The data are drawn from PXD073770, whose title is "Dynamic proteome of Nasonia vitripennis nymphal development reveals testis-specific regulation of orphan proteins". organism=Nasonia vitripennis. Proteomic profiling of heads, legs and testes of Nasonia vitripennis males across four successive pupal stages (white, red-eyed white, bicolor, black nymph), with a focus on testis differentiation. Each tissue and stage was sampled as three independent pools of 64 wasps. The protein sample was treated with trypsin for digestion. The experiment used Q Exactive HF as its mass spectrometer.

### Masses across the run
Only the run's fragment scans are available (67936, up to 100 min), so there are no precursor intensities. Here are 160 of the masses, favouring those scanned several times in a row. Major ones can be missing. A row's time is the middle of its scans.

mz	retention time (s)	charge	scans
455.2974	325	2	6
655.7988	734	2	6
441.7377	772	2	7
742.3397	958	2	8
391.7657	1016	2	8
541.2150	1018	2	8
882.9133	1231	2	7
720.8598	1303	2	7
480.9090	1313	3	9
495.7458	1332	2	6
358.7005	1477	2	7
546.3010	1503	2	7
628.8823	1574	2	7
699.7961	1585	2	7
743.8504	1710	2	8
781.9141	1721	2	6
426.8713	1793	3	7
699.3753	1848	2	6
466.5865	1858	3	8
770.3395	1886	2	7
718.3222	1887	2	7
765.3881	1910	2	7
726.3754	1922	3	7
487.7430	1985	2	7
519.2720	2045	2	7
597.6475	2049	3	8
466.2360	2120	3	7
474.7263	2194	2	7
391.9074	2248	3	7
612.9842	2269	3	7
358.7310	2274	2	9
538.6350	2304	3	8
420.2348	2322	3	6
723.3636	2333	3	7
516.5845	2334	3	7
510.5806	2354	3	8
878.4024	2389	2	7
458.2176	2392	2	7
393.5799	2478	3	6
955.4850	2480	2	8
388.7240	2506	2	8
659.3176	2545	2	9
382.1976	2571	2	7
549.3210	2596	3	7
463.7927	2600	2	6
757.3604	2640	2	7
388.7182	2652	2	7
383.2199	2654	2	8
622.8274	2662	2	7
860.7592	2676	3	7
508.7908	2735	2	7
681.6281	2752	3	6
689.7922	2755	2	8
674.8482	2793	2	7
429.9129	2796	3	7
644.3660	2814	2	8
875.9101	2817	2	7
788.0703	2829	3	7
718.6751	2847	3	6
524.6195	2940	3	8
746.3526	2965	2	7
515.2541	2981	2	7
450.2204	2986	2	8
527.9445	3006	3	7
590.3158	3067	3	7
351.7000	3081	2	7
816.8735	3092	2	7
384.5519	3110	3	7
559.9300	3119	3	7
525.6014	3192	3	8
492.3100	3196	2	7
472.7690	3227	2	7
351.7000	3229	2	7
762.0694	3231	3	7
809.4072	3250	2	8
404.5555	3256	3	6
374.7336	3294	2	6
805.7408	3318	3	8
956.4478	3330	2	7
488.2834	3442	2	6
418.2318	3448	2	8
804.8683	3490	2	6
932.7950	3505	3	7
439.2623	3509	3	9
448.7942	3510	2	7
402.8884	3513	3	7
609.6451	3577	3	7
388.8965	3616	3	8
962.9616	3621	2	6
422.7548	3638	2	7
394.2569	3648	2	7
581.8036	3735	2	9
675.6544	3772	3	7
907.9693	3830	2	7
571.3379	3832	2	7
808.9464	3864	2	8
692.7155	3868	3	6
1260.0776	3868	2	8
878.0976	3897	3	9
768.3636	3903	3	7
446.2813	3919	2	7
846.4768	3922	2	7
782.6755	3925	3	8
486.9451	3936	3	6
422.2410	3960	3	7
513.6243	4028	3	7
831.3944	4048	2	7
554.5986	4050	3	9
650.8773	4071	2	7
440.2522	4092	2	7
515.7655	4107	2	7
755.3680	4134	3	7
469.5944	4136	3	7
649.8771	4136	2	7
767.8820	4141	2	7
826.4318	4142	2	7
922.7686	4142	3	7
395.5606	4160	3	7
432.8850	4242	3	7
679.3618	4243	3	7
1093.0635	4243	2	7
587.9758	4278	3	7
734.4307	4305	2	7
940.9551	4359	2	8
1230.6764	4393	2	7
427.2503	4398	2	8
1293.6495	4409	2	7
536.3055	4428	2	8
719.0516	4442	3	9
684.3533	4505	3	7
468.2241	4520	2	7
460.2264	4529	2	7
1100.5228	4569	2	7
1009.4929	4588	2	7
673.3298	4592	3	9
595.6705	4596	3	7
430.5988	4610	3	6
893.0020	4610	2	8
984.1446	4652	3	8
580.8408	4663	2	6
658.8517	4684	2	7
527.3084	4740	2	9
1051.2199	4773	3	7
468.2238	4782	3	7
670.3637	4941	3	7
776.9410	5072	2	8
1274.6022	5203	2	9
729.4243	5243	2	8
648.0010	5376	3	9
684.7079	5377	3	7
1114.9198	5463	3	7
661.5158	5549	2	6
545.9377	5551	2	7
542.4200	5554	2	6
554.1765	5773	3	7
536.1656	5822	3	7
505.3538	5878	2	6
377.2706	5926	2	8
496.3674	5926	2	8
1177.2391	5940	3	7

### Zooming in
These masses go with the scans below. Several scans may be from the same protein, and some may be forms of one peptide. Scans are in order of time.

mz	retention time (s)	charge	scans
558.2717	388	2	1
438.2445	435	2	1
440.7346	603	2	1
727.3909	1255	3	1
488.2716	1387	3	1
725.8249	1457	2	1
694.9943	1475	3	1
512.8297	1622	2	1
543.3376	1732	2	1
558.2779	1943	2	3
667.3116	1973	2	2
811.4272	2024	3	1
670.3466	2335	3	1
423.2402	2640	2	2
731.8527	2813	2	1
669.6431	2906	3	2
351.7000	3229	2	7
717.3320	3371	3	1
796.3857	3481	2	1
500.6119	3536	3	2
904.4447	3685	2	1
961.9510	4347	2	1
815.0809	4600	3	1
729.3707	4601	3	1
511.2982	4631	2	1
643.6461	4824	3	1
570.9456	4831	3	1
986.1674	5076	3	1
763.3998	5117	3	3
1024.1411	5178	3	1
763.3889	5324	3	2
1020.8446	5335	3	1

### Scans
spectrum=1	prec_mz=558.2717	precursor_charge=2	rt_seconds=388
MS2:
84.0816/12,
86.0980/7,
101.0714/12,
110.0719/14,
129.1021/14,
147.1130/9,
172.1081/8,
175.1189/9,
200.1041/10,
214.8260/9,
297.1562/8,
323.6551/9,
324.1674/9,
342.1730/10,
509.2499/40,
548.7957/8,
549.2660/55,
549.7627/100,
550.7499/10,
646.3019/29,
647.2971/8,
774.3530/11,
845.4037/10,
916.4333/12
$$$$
Top candidate: QAAAQHGYNR (99%)
Peaks accounted for: y1 at 175.1189, y4 at 509.2499, y5 at 646.3019, y5²⁺ at 323.6551, y6 at 774.3530, y7 at 845.4037, y8 at 916.4333, b2 at 200.1041, b4 at 342.1730, b4-H2O at 324.1674, b7-NH3 at 647.2971, a1 at 101.0714, a2 at 172.1081, precursor-H2O²⁺ at 549.2660, precursor-NH3²⁺ at 549.7627, immonium H at 110.0719

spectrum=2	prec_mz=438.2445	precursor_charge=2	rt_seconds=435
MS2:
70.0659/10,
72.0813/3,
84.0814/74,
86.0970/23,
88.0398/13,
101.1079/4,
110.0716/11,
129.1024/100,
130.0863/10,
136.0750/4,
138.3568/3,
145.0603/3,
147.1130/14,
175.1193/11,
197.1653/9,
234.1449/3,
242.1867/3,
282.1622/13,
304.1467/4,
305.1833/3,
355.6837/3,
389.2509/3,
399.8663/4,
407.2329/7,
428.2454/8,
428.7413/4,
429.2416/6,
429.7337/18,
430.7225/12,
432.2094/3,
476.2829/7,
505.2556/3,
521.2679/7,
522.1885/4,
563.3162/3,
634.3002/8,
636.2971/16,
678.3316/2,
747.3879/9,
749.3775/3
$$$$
Top candidate: KLEAEASK (99%)
Peaks accounted for: y1 at 147.1130, y2 at 234.1449, y3 at 305.1833, y6 at 634.3002, y7 at 747.3879, b2 at 242.1867, y1-H2O at 129.1024, y1-NH3 at 130.0863, a1 at 101.1079, precursor-H2O²⁺ at 429.2416, precursor-NH3²⁺ at 429.7337, immonium K-NH3 at 84.0814, immonium L/I at 86.0970

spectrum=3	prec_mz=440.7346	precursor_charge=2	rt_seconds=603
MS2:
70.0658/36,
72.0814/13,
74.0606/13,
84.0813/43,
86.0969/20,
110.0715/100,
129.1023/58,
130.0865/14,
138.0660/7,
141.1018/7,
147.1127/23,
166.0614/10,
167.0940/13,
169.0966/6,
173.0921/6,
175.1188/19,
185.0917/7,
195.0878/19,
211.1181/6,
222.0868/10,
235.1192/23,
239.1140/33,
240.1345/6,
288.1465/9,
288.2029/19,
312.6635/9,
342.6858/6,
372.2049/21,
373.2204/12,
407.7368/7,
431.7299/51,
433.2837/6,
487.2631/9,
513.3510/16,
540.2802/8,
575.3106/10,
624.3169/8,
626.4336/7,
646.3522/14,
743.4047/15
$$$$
Top candidate: HPASAEIR (99%)
Peaks accounted for: y1 at 175.1188, y2 at 288.2029, y5 at 575.3106, y6 at 646.3522, y7 at 743.4047, y7²⁺ at 372.2049, b2 at 235.1192, b3-H2O at 288.1465, precursor-H2O²⁺ at 431.7299, internal PA-CO at 141.1018, internal PA at 169.0966, immonium P at 70.0658, immonium L/I at 86.0969, immonium H at 110.0715

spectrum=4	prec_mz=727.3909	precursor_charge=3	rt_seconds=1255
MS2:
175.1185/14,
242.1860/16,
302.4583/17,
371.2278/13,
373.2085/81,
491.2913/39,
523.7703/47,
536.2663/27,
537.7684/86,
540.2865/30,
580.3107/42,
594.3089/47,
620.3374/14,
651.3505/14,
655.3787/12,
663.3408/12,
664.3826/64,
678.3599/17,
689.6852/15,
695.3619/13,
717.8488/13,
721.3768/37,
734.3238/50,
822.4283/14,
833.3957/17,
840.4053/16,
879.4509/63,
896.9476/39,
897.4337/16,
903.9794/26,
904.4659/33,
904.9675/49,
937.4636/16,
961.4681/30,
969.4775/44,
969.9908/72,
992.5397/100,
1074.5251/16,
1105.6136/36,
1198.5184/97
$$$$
Top candidate: LKEHQTEAHILSQKYPEK picked at isotope +1 (90%)
Peaks accounted for: y3 at 373.2085, y4 at 536.2663, y7 at 879.4509, y8 at 992.5397, y9 at 1105.6136, y15²⁺ at 904.9675, y16²⁺ at 969.4775, b2 at 242.1860, b3 at 371.2278, b8 at 937.4636, b9 at 1074.5251, b9²⁺ at 537.7684, b10²⁺ at 594.3089, b15²⁺ at 903.9794, precursor-NH3³⁺ at 721.3768

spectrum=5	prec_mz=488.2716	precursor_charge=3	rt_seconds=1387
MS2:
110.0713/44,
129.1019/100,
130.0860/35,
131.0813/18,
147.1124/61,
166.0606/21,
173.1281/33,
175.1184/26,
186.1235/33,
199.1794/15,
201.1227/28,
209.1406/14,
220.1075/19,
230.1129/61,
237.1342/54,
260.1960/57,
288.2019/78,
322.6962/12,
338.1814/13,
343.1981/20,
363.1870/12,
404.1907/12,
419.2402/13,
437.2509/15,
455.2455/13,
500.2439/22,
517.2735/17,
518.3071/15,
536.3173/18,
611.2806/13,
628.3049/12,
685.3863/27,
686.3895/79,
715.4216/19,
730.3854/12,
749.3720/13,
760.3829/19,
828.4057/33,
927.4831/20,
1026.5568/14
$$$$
Top candidate: VHTVVVSLQHSEK (99%)
Peaks accounted for: y1 at 147.1124, y3 at 363.1870, y4 at 500.2439, y5 at 628.3049, y8 at 927.4831, y9 at 1026.5568, b2 at 237.1342, b3 at 338.1814, b4 at 437.2509, b5 at 536.3173, y1-H2O at 129.1019, y1-NH3 at 130.0860, y5-NH3 at 611.2806, y8-H2O²⁺ at 455.2455, b4-H2O at 419.2402, b5-H2O at 518.3071, a2 at 209.1406, immonium H at 110.0713

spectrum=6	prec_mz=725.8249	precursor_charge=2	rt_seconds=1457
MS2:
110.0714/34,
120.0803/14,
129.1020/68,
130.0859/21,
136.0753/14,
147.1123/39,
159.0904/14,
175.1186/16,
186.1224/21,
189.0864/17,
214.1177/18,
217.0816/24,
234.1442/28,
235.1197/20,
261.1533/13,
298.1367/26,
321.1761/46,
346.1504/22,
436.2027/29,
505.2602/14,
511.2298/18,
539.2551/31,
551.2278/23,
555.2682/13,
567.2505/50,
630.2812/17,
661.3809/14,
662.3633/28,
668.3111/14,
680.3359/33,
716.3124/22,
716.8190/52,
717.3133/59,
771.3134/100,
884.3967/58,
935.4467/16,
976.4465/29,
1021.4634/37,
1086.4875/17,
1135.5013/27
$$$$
Top candidate: DTVNHIGYDDSSK (99%)
Peaks accounted for: y1 at 147.1123, y2 at 234.1442, y3 at 321.1761, y4 at 436.2027, y5 at 551.2278, y7 at 771.3134, y8 at 884.3967, y9 at 1021.4634, y9²⁺ at 511.2298, y10 at 1135.5013, y12²⁺ at 668.3111, b2 at 217.0816, b5 at 567.2505, b6 at 680.3359, y1-H2O at 129.1020, y1-NH3 at 130.0859, b3-H2O at 298.1367, a2 at 189.0864, a5 at 539.2551, precursor-H2O²⁺ at 716.8190, precursor-NH3²⁺ at 717.3133, internal VN-CO at 186.1224, internal VN at 214.1177, immonium H at 110.0714, immonium Y at 136.0753

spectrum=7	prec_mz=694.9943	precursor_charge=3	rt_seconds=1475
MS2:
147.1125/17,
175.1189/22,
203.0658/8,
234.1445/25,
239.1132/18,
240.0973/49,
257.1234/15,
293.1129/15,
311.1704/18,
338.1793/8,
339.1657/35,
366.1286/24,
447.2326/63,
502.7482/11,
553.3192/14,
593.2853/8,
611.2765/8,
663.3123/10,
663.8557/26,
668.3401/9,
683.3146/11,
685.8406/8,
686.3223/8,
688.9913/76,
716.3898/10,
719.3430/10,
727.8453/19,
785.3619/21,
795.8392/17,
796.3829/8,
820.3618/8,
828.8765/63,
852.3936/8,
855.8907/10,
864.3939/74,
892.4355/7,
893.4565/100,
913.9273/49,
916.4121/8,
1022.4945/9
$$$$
Top candidate: QQVASDENYRDSTNLQSK (90%)
Peaks accounted for: y1 at 147.1125, y2 at 234.1445, y8 at 892.4355, y12²⁺ at 727.8453, y13²⁺ at 785.3619, y14²⁺ at 828.8765, y15²⁺ at 864.3939, y16²⁺ at 913.9273, b2 at 257.1234, y14-NH3²⁺ at 820.3618, b2-H2O at 239.1132, b2-NH3 at 240.0973, b3-H2O at 338.1793, b3-NH3 at 339.1657, b6-H2O at 611.2765, b14-H2O²⁺ at 795.8392, b16-H2O²⁺ at 916.4121, precursor-H2O³⁺ at 688.9913, internal SD at 203.0658

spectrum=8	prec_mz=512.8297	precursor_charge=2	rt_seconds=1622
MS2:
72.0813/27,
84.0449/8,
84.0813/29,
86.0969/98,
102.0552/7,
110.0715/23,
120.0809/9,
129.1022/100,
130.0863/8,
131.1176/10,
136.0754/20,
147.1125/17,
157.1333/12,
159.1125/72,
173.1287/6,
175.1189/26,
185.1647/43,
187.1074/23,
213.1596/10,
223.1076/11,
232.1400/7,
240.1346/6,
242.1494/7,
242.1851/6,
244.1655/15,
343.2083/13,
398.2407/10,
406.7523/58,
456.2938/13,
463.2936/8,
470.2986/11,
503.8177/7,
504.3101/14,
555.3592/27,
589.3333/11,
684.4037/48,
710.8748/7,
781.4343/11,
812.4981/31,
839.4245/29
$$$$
Top candidate: VIKEVIPAR (99%)
Peaks accounted for: y1 at 175.1189, y3 at 343.2083, y4 at 456.2938, y5 at 555.3592, y6 at 684.4037, y7 at 812.4981, y7²⁺ at 406.7523, y8²⁺ at 463.2936, b2 at 213.1596, b4 at 470.2986, y7-NH3²⁺ at 398.2407, a2 at 185.1647, precursor-NH3²⁺ at 504.3101, internal IK at 242.1851, immonium V at 72.0813, immonium E-H2O at 84.0449, immonium K-NH3 at 84.0813, immonium L/I at 86.0969, immonium E at 102.0552

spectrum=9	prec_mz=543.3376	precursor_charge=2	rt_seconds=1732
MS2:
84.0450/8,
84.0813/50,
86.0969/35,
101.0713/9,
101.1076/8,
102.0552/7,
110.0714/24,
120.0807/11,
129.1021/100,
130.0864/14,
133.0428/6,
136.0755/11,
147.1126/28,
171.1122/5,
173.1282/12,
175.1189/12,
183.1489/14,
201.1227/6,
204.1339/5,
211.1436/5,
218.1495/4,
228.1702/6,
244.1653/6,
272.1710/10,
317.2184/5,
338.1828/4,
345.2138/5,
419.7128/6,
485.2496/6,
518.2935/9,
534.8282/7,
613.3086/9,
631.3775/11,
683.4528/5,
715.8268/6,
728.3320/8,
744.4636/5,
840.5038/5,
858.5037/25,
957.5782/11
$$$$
Top candidate: KVNLLANSVK (99%)
Peaks accounted for: y1 at 147.1126, y5 at 518.2935, y6 at 631.3775, y7 at 744.4636, y8 at 858.5037, y9 at 957.5782, b2 at 228.1702, b8 at 840.5038, y1-H2O at 129.1021, y1-NH3 at 130.0864, b2-NH3 at 211.1436, a1 at 101.1076, precursor-NH3²⁺ at 534.8282, immonium K-NH3 at 84.0813, immonium L/I at 86.0969

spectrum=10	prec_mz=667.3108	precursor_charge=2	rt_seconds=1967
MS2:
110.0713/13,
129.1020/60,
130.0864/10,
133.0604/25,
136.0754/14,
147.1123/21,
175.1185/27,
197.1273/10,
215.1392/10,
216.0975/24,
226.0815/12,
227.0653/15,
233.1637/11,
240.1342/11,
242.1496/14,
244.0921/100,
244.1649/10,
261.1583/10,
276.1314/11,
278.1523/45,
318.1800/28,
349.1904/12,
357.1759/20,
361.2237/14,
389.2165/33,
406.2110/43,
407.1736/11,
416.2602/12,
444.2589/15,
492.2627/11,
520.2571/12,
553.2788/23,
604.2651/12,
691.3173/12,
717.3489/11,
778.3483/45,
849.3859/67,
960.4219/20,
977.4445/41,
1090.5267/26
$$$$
Top candidate: DQLQASC[Carbamidomethyl]DLQR (99%)
Peaks accounted for: y1 at 175.1185, y3 at 416.2602, y5 at 691.3173, y6 at 778.3483, y7 at 849.3859, y8 at 977.4445, y9 at 1090.5267, b2 at 244.0921, b3 at 357.1759, y8-NH3 at 960.4219, b2-H2O at 226.0815, b2-NH3 at 227.0653, a2 at 216.0975, internal QL at 242.1496

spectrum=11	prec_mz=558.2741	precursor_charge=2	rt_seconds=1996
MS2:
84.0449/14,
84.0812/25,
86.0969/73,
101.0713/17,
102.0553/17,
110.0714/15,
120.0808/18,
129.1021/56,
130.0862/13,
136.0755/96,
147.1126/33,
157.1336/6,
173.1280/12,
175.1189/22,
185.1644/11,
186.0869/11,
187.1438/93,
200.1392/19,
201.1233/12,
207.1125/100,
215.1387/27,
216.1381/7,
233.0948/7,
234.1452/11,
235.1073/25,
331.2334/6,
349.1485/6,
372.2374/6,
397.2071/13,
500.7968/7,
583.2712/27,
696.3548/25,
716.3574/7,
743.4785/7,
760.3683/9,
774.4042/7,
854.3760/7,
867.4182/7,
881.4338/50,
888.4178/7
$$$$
Top candidate: AYGQLGEYSK (99%)
Peaks accounted for: y1 at 147.1126, y2 at 234.1452, y3 at 397.2071, y5 at 583.2712, y6 at 696.3548, y8 at 881.4338, b2 at 235.1073, y1-H2O at 129.1021, y1-NH3 at 130.0862, a2 at 207.1125, internal GQ at 186.0869, internal YGQ at 349.1485, immonium E-H2O at 84.0449, immonium K-NH3 at 84.0812, immonium L/I at 86.0969, immonium Q at 101.0713, immonium E at 102.0553, immonium Y at 136.0755

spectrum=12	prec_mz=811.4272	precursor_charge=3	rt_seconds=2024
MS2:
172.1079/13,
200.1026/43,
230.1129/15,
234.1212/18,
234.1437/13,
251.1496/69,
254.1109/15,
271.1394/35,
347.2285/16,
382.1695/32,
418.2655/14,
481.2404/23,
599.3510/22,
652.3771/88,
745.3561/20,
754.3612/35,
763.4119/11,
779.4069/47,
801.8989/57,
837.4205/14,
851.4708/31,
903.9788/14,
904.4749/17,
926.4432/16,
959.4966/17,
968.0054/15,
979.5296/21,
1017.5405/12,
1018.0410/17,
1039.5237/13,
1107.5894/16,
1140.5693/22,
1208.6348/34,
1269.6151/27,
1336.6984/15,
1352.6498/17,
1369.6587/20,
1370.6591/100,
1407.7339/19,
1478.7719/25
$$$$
Top candidate: QAAQVQTQVAAQTQQAQPHALSK (99%)
Peaks accounted for: y2 at 234.1437, y3 at 347.2285, y4 at 418.2655, y6 at 652.3771, y8 at 851.4708, y9 at 979.5296, y10 at 1107.5894, y11 at 1208.6348, y12 at 1336.6984, y13 at 1407.7339, y14 at 1478.7719, y17²⁺ at 903.9788, y18²⁺ at 968.0054, y19²⁺ at 1017.5405, b2 at 200.1026, b3 at 271.1394, y7-NH3 at 763.4119, y18-NH3²⁺ at 959.4966, b3-NH3 at 254.1109, b4-NH3 at 382.1695, b5-NH3 at 481.2404, b8-H2O at 837.4205, a2 at 172.1079, internal QT at 230.1129, y17²⁺ iso1 at 904.4749, y19²⁺ iso1 at 1018.0410

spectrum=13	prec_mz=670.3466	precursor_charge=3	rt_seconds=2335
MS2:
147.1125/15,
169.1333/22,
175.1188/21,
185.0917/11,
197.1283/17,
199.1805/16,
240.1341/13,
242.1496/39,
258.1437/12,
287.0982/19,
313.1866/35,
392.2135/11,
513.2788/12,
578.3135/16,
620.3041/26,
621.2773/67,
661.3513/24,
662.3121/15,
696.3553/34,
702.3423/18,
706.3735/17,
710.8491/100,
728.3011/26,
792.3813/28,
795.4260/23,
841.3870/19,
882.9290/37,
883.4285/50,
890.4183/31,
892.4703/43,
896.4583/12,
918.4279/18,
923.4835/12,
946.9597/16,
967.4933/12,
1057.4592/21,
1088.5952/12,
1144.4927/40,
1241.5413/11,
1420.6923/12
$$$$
Top candidate: LQALYPGNNAAHIDQQQK (90%)
Peaks accounted for: y1 at 147.1125, y7 at 896.4583, y8 at 967.4933, y13 at 1420.6923, y13²⁺ at 710.8491, y14²⁺ at 792.3813, b2 at 242.1496, b3 at 313.1866, y2-NH3 at 258.1437, y4-H2O at 513.2788, y13-NH3²⁺ at 702.3423
Another precursor seems to contribute: YGGKDVPNSPVSVQSVSTGK [z=3] - y4 at 392.2135, y6 at 578.3135, b6 at 620.3041, y7 at 706.3735, y9 at 892.4703, b9 at 918.4279, y11 at 1088.5952

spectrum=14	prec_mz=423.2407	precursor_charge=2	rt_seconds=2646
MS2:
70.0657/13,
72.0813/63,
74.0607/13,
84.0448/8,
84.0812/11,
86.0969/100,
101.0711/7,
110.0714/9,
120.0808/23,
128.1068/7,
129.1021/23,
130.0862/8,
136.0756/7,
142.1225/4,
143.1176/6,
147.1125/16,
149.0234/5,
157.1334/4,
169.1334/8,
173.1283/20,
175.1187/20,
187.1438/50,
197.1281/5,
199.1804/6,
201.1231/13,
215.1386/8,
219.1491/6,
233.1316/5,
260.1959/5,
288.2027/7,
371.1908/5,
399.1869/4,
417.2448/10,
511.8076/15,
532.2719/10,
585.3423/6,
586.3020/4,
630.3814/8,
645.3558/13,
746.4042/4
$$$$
Top candidate: VTLDELR (99%)
Peaks accounted for: y1 at 175.1187, y2 at 288.2027, y3 at 417.2448, y4 at 532.2719, y5 at 645.3558, y6 at 746.4042, b2 at 201.1231, a2 at 173.1283, internal TL-CO at 187.1438, internal TL-H2O at 197.1281, internal TL at 215.1386, immonium V at 72.0813, immonium T at 74.0607, immonium E-H2O at 84.0448, immonium L/I at 86.0969

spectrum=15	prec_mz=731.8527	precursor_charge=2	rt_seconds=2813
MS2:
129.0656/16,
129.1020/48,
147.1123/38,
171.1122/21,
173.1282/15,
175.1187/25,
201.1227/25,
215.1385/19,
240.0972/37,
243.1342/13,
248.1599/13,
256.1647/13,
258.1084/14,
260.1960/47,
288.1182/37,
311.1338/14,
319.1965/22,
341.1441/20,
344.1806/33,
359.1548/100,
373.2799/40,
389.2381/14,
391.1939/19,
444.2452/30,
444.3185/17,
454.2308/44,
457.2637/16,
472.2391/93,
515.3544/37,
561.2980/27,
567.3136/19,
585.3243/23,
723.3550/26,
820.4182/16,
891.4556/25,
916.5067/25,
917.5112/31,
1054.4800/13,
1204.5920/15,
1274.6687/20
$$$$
Top candidate: EQANQADSWLATK picked at isotope +1 (99%)
Peaks accounted for: y1 at 147.1123, y2 at 248.1599, y3 at 319.1965, y7 at 820.4182, y8 at 891.4556, y11 at 1204.5920, b2 at 258.1084, y1-H2O at 129.1020, b2-H2O at 240.0972, b3-H2O at 311.1338

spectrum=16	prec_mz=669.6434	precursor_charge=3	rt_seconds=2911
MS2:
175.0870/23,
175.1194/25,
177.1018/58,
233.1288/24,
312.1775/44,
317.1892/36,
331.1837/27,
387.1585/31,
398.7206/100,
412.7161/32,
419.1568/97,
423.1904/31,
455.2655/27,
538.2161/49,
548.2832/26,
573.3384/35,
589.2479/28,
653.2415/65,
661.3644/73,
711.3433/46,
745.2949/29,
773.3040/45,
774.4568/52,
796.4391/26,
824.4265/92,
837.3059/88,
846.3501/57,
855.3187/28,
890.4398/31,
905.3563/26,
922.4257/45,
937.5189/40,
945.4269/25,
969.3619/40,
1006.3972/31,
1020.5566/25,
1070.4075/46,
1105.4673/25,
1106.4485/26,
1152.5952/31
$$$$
Top candidate: ISKPFC[Carbamidomethyl]SSC[Carbamidomethyl]NATVENHR (55%); else something unlisted (45%)
Peaks accounted for: y1 at 175.1194, y2 at 312.1775, b5 at 573.3384

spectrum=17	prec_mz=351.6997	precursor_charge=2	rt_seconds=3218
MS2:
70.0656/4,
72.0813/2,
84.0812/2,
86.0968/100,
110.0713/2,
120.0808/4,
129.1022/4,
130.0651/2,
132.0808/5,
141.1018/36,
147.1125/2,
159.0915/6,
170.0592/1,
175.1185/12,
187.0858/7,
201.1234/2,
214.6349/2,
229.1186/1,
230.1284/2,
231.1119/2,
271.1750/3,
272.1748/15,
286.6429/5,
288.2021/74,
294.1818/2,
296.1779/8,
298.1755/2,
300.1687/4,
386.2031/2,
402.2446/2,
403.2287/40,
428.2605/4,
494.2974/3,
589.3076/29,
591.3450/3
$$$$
Top candidate: none found

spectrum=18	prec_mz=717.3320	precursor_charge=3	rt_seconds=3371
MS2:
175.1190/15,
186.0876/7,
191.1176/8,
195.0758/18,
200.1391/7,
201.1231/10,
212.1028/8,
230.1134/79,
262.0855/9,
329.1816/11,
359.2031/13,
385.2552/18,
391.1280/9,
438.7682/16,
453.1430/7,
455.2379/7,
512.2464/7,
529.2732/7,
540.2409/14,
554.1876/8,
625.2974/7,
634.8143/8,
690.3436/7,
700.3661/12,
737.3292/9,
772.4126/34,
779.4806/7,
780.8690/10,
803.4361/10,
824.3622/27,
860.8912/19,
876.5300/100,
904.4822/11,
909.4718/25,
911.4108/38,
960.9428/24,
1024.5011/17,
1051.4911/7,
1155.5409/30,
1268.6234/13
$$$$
Top candidate: TQVTC[Carbamidomethyl]EYIMDHGAC[Carbamidomethyl]VPIR (99%)
Peaks accounted for: y1 at 175.1190, y3 at 385.2552, y7 at 772.4126, y8 at 909.4718, y8²⁺ at 455.2379, y9 at 1024.5011, y10 at 1155.5409, y11 at 1268.6234, y11²⁺ at 634.8143, y13²⁺ at 780.8690, y14²⁺ at 860.8912, y15²⁺ at 911.4108, y16²⁺ at 960.9428, b2 at 230.1134, b3 at 329.1816, b2-H2O at 212.1028, internal VT at 201.1231, internal TC[Carbamidomethyl] at 262.0855, internal TC[Carbamidomethyl]E at 391.1280, internal C[Carbamidomethyl]EY at 453.1430, internal TC[Carbamidomethyl]EY at 554.1876

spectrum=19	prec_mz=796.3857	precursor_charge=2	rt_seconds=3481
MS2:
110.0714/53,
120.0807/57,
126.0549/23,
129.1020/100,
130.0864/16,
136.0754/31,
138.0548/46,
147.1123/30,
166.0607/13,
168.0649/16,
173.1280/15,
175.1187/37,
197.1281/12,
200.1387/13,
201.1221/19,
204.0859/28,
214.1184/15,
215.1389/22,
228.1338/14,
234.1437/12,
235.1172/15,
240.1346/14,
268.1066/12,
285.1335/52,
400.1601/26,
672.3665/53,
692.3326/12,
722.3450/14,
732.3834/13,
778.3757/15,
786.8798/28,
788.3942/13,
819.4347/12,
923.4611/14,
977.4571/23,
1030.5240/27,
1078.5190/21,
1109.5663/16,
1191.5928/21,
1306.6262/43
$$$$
Top candidate: FHDLTNMSEELVR picked at isotope +1 (99%)
Peaks accounted for: y1 at 175.1187, y6 at 732.3834, y8 at 977.4571, y9 at 1078.5190, y10 at 1191.5928, y11 at 1306.6262, y12²⁺ at 722.3450, b2 at 285.1335, b3 at 400.1601, precursor-H2O²⁺ at 786.8798, immonium H at 110.0714, immonium F at 120.0807

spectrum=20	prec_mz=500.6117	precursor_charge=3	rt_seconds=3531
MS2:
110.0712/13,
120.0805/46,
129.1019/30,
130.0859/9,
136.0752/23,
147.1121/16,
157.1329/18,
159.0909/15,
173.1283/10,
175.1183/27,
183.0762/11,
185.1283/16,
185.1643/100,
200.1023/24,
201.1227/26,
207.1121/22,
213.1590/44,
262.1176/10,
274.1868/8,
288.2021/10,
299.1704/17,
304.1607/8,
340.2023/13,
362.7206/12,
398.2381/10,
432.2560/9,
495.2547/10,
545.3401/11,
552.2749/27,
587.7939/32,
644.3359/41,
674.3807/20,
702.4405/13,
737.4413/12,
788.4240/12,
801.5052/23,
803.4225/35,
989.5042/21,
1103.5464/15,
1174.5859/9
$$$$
Top candidate: IVLANWEELKER (99%)
Peaks accounted for: y1 at 175.1183, y2 at 304.1607, y3 at 432.2560, y4 at 545.3401, y5 at 674.3807, y6 at 803.4225, y7 at 989.5042, y7²⁺ at 495.2547, y8 at 1103.5464, y8²⁺ at 552.2749, y9 at 1174.5859, y9²⁺ at 587.7939, y10²⁺ at 644.3359, b2 at 213.1590, a2 at 185.1643, internal LA-CO at 157.1329, internal LA at 185.1283, internal LAN at 299.1704, internal VLAN at 398.2381, immonium W at 159.0909

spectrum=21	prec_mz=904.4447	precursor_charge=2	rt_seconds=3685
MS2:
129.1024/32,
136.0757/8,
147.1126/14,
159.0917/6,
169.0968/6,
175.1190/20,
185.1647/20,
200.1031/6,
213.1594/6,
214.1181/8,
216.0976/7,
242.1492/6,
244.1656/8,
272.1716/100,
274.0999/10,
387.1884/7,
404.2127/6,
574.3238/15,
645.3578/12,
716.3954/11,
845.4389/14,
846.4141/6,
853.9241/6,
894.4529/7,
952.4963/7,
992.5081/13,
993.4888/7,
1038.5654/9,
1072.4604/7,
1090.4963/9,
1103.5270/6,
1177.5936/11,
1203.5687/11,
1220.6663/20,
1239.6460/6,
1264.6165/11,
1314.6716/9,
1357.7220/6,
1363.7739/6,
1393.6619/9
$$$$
Top candidate: no peptide assigned
Part of the spectrum fits: IKDM[Oxidation]NAQADSLIESGQFEAAGIQEK [z=3] - y1 at 147.1126, y3 at 404.2127, y5 at 574.3238, y6 at 645.3578, y7 at 716.3954, y8 at 845.4389, y9 at 992.5081, b11 at 1203.5687, y12 at 1264.6165, y13 at 1393.6619

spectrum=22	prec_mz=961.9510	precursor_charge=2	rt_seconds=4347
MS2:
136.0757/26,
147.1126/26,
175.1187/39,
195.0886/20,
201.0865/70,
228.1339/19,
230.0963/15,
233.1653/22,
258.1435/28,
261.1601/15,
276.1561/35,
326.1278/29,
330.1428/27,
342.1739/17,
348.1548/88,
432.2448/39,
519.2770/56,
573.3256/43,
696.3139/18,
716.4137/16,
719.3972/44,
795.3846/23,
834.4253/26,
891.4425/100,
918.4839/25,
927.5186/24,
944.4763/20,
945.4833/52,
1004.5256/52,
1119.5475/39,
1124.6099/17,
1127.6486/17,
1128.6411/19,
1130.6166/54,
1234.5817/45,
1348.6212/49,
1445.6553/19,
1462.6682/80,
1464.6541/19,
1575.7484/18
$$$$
Top candidate: EAFLNNDDLGDSLSGVEK (99%)
Peaks accounted for: y1 at 147.1126, y2 at 276.1561, y4 at 432.2448, y5 at 519.2770, y7 at 719.3972, y8 at 834.4253, y9 at 891.4425, y10 at 1004.5256, y11 at 1119.5475, y12 at 1234.5817, y13 at 1348.6212, y14 at 1462.6682, y15 at 1575.7484, b2 at 201.0865, b3 at 348.1548, y2-H2O at 258.1435, b3-H2O at 330.1428, internal LN at 228.1339, internal FL-CO at 233.1653, internal FL at 261.1601

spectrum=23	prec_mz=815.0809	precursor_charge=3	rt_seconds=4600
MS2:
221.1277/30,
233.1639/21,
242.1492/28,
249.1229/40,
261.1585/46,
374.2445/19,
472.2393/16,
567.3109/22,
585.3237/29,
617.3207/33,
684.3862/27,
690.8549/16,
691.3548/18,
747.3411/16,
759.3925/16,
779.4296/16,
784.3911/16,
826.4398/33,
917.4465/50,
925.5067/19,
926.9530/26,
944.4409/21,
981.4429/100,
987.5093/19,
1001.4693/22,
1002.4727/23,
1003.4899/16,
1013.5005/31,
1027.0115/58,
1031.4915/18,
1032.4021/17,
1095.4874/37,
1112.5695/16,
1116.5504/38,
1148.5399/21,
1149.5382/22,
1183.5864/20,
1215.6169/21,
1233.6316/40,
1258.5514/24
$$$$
Top candidate: RVEAIDAAVEEFVTQGHSQLDK picked at isotope +1 (90%)
Peaks accounted for: y7 at 784.3911, y9 at 1013.5005, y10 at 1112.5695, b8 at 826.4398, b9 at 925.5067, b11 at 1183.5864, b17²⁺ at 926.9530

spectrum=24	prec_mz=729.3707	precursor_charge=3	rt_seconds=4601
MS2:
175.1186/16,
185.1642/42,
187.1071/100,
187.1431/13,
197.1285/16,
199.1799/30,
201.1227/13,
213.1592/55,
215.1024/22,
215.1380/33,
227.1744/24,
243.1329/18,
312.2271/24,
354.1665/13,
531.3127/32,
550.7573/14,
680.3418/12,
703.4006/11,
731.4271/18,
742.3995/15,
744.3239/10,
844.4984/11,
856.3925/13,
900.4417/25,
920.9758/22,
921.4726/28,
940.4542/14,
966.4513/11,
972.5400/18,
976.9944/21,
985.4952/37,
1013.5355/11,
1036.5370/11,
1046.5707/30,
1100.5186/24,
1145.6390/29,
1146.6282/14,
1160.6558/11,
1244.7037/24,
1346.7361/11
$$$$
Top candidate: DVEDELHWLSEKEVLAGSK picked at isotope +2 (90%)
Peaks accounted for: y7 at 703.4006, y11 at 1160.6558, y12 at 1346.7361, y13²⁺ at 742.3995, y16²⁺ at 920.9758, y17²⁺ at 985.4952, b2 at 215.1024, y17-NH3²⁺ at 976.9944, a2 at 187.1071, y16²⁺ iso1 at 921.4726

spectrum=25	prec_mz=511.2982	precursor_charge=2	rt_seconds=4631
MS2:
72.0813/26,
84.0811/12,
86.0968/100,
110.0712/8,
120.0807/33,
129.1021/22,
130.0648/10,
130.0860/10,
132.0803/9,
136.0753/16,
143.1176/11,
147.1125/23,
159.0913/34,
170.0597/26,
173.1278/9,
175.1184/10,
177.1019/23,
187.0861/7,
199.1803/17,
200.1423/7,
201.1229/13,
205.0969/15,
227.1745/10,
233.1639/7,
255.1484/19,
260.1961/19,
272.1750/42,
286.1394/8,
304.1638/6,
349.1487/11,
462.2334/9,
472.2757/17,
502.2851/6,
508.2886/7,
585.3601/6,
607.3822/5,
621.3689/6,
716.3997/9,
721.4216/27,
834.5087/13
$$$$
Top candidate: WINSFLLK picked at isotope +1 (99%)
Peaks accounted for: y1 at 147.1125, y2 at 260.1961, y5 at 607.3822, y6 at 721.4216, y7 at 834.5087, y1-H2O at 129.1021, y1-NH3 at 130.0860, a2 at 272.1750, precursor-NH3²⁺ at 502.2851, internal LL-CO at 199.1803, internal LL at 227.1745, internal NSF at 349.1487, internal INSF at 462.2334, immonium K-NH3 at 84.0811, immonium L/I at 86.0968, immonium F at 120.0807, immonium W at 159.0913

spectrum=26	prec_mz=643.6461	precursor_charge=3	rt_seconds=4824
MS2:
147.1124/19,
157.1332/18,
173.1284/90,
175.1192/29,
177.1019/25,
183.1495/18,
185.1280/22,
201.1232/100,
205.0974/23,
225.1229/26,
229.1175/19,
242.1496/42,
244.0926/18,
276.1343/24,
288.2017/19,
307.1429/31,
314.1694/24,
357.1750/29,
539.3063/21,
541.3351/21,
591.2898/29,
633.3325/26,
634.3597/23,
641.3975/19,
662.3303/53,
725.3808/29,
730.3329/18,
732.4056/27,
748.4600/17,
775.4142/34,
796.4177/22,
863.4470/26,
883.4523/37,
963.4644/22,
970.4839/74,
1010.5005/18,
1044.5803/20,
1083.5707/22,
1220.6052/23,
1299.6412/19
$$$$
Top candidate: IQDLC[Carbamidomethyl]DTLSSAWNHLR (99%)
Peaks accounted for: y1 at 175.1192, y2 at 288.2017, y4 at 539.3063, y5 at 725.3808, y6 at 796.4177, y7 at 883.4523, y8 at 970.4839, y9 at 1083.5707, y11 at 1299.6412, y12²⁺ at 730.3329, b2 at 242.1496, b3 at 357.1750, b2-NH3 at 225.1229
Another precursor seems to contribute: GFAFMVFQNPK [z=2] - y1 at 147.1124, b2 at 205.0974, b3 at 276.1343, y5 at 633.3325, y6 at 732.4056, y7 at 863.4470

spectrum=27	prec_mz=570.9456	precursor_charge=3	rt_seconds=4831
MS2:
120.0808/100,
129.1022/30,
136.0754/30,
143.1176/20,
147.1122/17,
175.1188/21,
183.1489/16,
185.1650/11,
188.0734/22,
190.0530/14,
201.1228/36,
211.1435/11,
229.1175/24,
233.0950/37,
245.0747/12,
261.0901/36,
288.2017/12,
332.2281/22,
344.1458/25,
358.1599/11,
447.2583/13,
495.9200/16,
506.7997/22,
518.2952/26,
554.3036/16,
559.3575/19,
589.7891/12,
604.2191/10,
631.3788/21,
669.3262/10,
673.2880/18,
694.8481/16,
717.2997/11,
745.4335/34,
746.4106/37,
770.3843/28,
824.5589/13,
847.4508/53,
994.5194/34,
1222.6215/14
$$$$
Top candidate: MEVEDLFTDLADGKK (99%)
Peaks accounted for: y1 at 147.1122, y3 at 332.2281, y4 at 447.2583, y5 at 518.2952, y6 at 631.3788, y7 at 746.4106, y8 at 847.4508, y9 at 994.5194, y10²⁺ at 554.3036, y11 at 1222.6215, b2 at 261.0901, b5 at 604.2191, b6 at 717.2997, y1-H2O at 129.1022, a2 at 233.0950, internal EV-CO at 201.1228, internal EV at 229.1175, internal ED at 245.0747, internal VED at 344.1458, internal EVE at 358.1599, immonium F at 120.0808

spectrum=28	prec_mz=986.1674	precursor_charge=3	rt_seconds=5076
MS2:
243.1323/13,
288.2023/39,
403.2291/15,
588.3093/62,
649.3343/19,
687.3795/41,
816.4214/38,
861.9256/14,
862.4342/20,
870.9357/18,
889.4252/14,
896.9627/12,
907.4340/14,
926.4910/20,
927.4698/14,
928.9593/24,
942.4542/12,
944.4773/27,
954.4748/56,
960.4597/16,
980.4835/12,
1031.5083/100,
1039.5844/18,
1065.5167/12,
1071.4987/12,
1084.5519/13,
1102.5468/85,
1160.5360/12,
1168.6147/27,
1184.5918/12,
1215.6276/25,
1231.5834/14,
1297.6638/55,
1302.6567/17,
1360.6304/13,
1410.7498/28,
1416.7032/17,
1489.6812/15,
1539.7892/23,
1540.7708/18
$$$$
Top candidate: IIEDARLDLEEIENSLASQEVGQDLR picked at isotope +1 (98%)
Peaks accounted for: y2 at 288.2023, y3 at 403.2291, y5 at 588.3093, y6 at 687.3795, y7 at 816.4214, y8 at 944.4773, y9 at 1031.5083, y10 at 1102.5468, y11 at 1215.6276, y12 at 1302.6567, y13 at 1416.7032, b8 at 926.4910, b9 at 1039.5844, b10 at 1168.6147, b11 at 1297.6638, b11²⁺ at 649.3343, b12 at 1410.7498, b13 at 1539.7892, b15²⁺ at 870.9357, b16²⁺ at 927.4698, b21²⁺ at 1184.5918, b15-H2O²⁺ at 861.9256, b17-NH3²⁺ at 954.4748, internal IE at 243.1323, b15-H2O²⁺ iso1 at 862.4342

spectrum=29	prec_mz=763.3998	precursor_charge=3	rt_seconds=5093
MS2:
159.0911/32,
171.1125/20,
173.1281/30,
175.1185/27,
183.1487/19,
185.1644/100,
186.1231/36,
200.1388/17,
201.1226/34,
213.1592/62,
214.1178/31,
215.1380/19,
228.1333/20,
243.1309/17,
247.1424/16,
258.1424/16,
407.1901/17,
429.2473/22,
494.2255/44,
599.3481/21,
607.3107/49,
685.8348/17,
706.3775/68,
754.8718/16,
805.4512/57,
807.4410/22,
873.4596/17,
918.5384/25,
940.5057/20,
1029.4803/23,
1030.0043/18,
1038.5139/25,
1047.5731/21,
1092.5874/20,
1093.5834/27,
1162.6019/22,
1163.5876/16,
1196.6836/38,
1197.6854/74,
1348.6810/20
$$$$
Top candidate: VLEDLNKQWDELVVLSMEK (99%)
Peaks accounted for: y3 at 407.1901, y4 at 494.2255, y5 at 607.3107, y6 at 706.3775, y7 at 805.4512, y8 at 918.5384, y9 at 1047.5731, y10 at 1162.6019, y11 at 1348.6810, y17²⁺ at 1038.5139, b2 at 213.1592, b8 at 940.5057, b11²⁺ at 685.8348, y2-H2O at 258.1424, y17-NH3²⁺ at 1030.0043, a2 at 185.1644, internal LS-CO at 173.1281, internal LN-CO at 200.1388, internal LS at 201.1226, internal LN at 228.1333, immonium W at 159.0911

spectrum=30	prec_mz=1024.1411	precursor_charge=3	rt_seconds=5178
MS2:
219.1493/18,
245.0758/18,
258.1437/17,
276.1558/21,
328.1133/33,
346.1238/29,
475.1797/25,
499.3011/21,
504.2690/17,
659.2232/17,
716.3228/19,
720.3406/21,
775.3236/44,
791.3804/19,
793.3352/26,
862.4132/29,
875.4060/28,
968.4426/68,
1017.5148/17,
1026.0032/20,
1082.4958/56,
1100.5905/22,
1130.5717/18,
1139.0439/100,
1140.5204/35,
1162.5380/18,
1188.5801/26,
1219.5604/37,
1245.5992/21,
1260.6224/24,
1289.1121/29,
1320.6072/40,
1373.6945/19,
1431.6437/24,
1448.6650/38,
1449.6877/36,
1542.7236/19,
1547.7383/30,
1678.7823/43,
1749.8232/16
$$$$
Top candidate: EDTFSNVLDLGEAMVQTGHYAASEVEEK picked at isotope +1 (99%)
Peaks accounted for: y2 at 276.1558, y4 at 504.2690, y6 at 720.3406, y7 at 791.3804, y8 at 862.4132, y10 at 1162.5380, y11 at 1219.5604, y13 at 1448.6650, y14 at 1547.7383, y15 at 1678.7823, y16²⁺ at 875.4060, y18²⁺ at 968.4426, y20²⁺ at 1082.4958, y21²⁺ at 1139.0439, y22²⁺ at 1188.5801, y23²⁺ at 1245.5992, y24²⁺ at 1289.1121, b2 at 245.0758, b3 at 346.1238, b7 at 793.3352, b12 at 1320.6072, b16 at 1749.8232, y2-H2O at 258.1437, y13-NH3 at 1431.6437, y13-NH3²⁺ at 716.3228, b3-H2O at 328.1133, b4-H2O at 475.1797, b7-H2O at 775.3236

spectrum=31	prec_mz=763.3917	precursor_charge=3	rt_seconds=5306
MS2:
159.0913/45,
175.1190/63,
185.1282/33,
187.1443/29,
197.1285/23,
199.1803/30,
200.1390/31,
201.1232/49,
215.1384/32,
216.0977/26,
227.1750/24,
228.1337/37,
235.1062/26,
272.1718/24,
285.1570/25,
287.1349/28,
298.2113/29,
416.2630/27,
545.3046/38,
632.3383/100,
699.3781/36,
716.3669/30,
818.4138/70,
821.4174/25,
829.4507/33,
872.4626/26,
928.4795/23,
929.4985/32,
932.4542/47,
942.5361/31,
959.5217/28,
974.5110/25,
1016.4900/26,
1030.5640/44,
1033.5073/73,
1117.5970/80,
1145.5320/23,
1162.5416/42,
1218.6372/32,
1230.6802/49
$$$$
Top candidate: ASQINGILSELETNWSELQR (90%)
Peaks accounted for: y1 at 175.1190, y3 at 416.2630, y4 at 545.3046, y5 at 632.3383, y6 at 818.4138, y7 at 932.4542, y8 at 1033.5073, y9 at 1162.5416, b3 at 287.1349, y8-NH3 at 1016.4900, y9-NH3 at 1145.5320, internal ING at 285.1570, immonium W at 159.0913

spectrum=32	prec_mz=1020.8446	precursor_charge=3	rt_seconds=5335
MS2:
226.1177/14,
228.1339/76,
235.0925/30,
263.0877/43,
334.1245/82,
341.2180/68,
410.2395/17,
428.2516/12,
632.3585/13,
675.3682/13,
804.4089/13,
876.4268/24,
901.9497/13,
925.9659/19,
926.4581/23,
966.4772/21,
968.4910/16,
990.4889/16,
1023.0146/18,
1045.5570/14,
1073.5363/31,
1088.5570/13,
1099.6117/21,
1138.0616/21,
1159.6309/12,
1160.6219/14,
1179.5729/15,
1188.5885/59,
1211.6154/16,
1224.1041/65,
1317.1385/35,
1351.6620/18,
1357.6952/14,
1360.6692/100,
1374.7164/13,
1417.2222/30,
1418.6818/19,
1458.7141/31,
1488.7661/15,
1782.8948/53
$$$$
Top candidate: NLISWATETLETMNVEEPVRDIATAEK (99%)
Peaks accounted for: y6 at 632.3585, y10 at 1099.6117, y12 at 1357.6952, y16²⁺ at 901.9497, y17²⁺ at 966.4772, y18²⁺ at 1023.0146, y19²⁺ at 1073.5363, y20²⁺ at 1138.0616, y21²⁺ at 1188.5885, y22²⁺ at 1224.1041, y23²⁺ at 1317.1385, y24²⁺ at 1360.6692, b2 at 228.1339, b3 at 341.2180, b4 at 428.2516, y11-NH3 at 1211.6154, y21-H2O²⁺ at 1179.5729, y24-H2O²⁺ at 1351.6620, b4-H2O at 410.2395

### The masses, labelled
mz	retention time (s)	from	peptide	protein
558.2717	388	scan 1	QAAAQHGYNR	Karst (A0A7M7Q6I3)
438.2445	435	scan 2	KLEAEASK	Karst (A0A7M7Q6I3)
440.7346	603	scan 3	HPASAEIR	Karst (A0A7M7Q6I3)
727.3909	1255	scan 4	LKEHQTEAHILSQKYPEK picked at isotope +1	Karst (A0A7M7Q6I3)
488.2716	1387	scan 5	VHTVVVSLQHSEK	S-adenosylmethionine synthase (A0A7M7QZW7)
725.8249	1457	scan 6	DTVNHIGYDDSSK	S-adenosylmethionine synthase (A0A7M7QZW7)
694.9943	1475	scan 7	QQVASDENYRDSTNLQSK	Karst (A0A7M7Q6I3)
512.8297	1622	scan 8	VIKEVIPAR	S-adenosylmethionine synthase (A0A7M7QZW7)
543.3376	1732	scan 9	KVNLLANSVK	Karst (A0A7M7Q6I3)
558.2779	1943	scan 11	AYGQLGEYSK	Karst (A0A7M7Q6I3)
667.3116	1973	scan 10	DQLQASC[Carbamidomethyl]DLQR	Karst (A0A7M7Q6I3)
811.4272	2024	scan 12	QAAQVQTQVAAQTQQAQPHALSK	Karst (A0A7M7Q6I3)
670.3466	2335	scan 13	LQALYPGNNAAHIDQQQK	Karst (A0A7M7Q6I3)
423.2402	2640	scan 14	VTLDELR	S-adenosylmethionine synthase (A0A7M7QZW7)
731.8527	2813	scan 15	EQANQADSWLATK picked at isotope +1	Karst (A0A7M7Q6I3)
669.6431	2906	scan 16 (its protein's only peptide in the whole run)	ISKPFC[Carbamidomethyl]SSC[Carbamidomethyl]NATVENHR (uncertain)	C2H2-type domain-containing protein (A0A7M7GCR0), if the peptide is right (rests on one peptide)
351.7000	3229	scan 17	unlabelled	-
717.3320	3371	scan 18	TQVTC[Carbamidomethyl]EYIMDHGAC[Carbamidomethyl]VPIR	S-adenosylmethionine synthase (A0A7M7QZW7)
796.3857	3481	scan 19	FHDLTNMSEELVR picked at isotope +1	Karst (A0A7M7Q6I3)
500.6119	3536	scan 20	IVLANWEELKER	Karst (A0A7M7Q6I3)
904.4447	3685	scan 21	unlabelled	-
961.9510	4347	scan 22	EAFLNNDDLGDSLSGVEK	Karst (A0A7M7Q6I3)
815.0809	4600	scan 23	RVEAIDAAVEEFVTQGHSQLDK picked at isotope +1	Karst (A0A7M7Q6I3)
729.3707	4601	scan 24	DVEDELHWLSEKEVLAGSK picked at isotope +2	Karst (A0A7M7Q6I3)
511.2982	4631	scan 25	WINSFLLK picked at isotope +1	Karst (A0A7M7Q6I3)
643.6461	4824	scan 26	IQDLC[Carbamidomethyl]DTLSSAWNHLR	Karst (A0A7M7Q6I3)
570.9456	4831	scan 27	MEVEDLFTDLADGKK	Karst (A0A7M7Q6I3)
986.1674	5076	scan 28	IIEDARLDLEEIENSLASQEVGQDLR picked at isotope +1	Karst (A0A7M7Q6I3)
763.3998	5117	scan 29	VLEDLNKQWDELVVLSMEK	Karst (A0A7M7Q6I3)
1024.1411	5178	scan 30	EDTFSNVLDLGEAMVQTGHYAASEVEEK picked at isotope +1	Karst (A0A7M7Q6I3)
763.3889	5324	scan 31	ASQINGILSELETNWSELQR	Karst (A0A7M7Q6I3)
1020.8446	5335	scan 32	NLISWATETLETMNVEEPVRDIATAEK	Karst (A0A7M7Q6I3)

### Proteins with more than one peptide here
- Scans 1, 2, 3, 4, 7, 9, 10, 11, 12, 13, 15, 19, 20, 22, 23, 24, 25, 26, 27, 28, 29, 30, 31 and 32: 24 peptides of Karst (A0A7M7Q6I3). These scans cover residues 101-108, 111-125, 518-530, 630-652, 667-676, 1112-1133, 1221-1230, 1280-1306, 1559-1577, 1583-1618, 1768-1783, 2092-2121, 2127-2137, 2186-2213, 2367-2374, 2419-2426, 2618-2655, 2777-2807, 2896-2913 and 3095-3113 of its 4307 residues.
- Scans 5, 6, 8, 14 and 18: 5 peptides of S-adenosylmethionine synthase (A0A7M7QZW7). These scans cover residues 93-105, 191-228 and 235-243 of its 405 residues.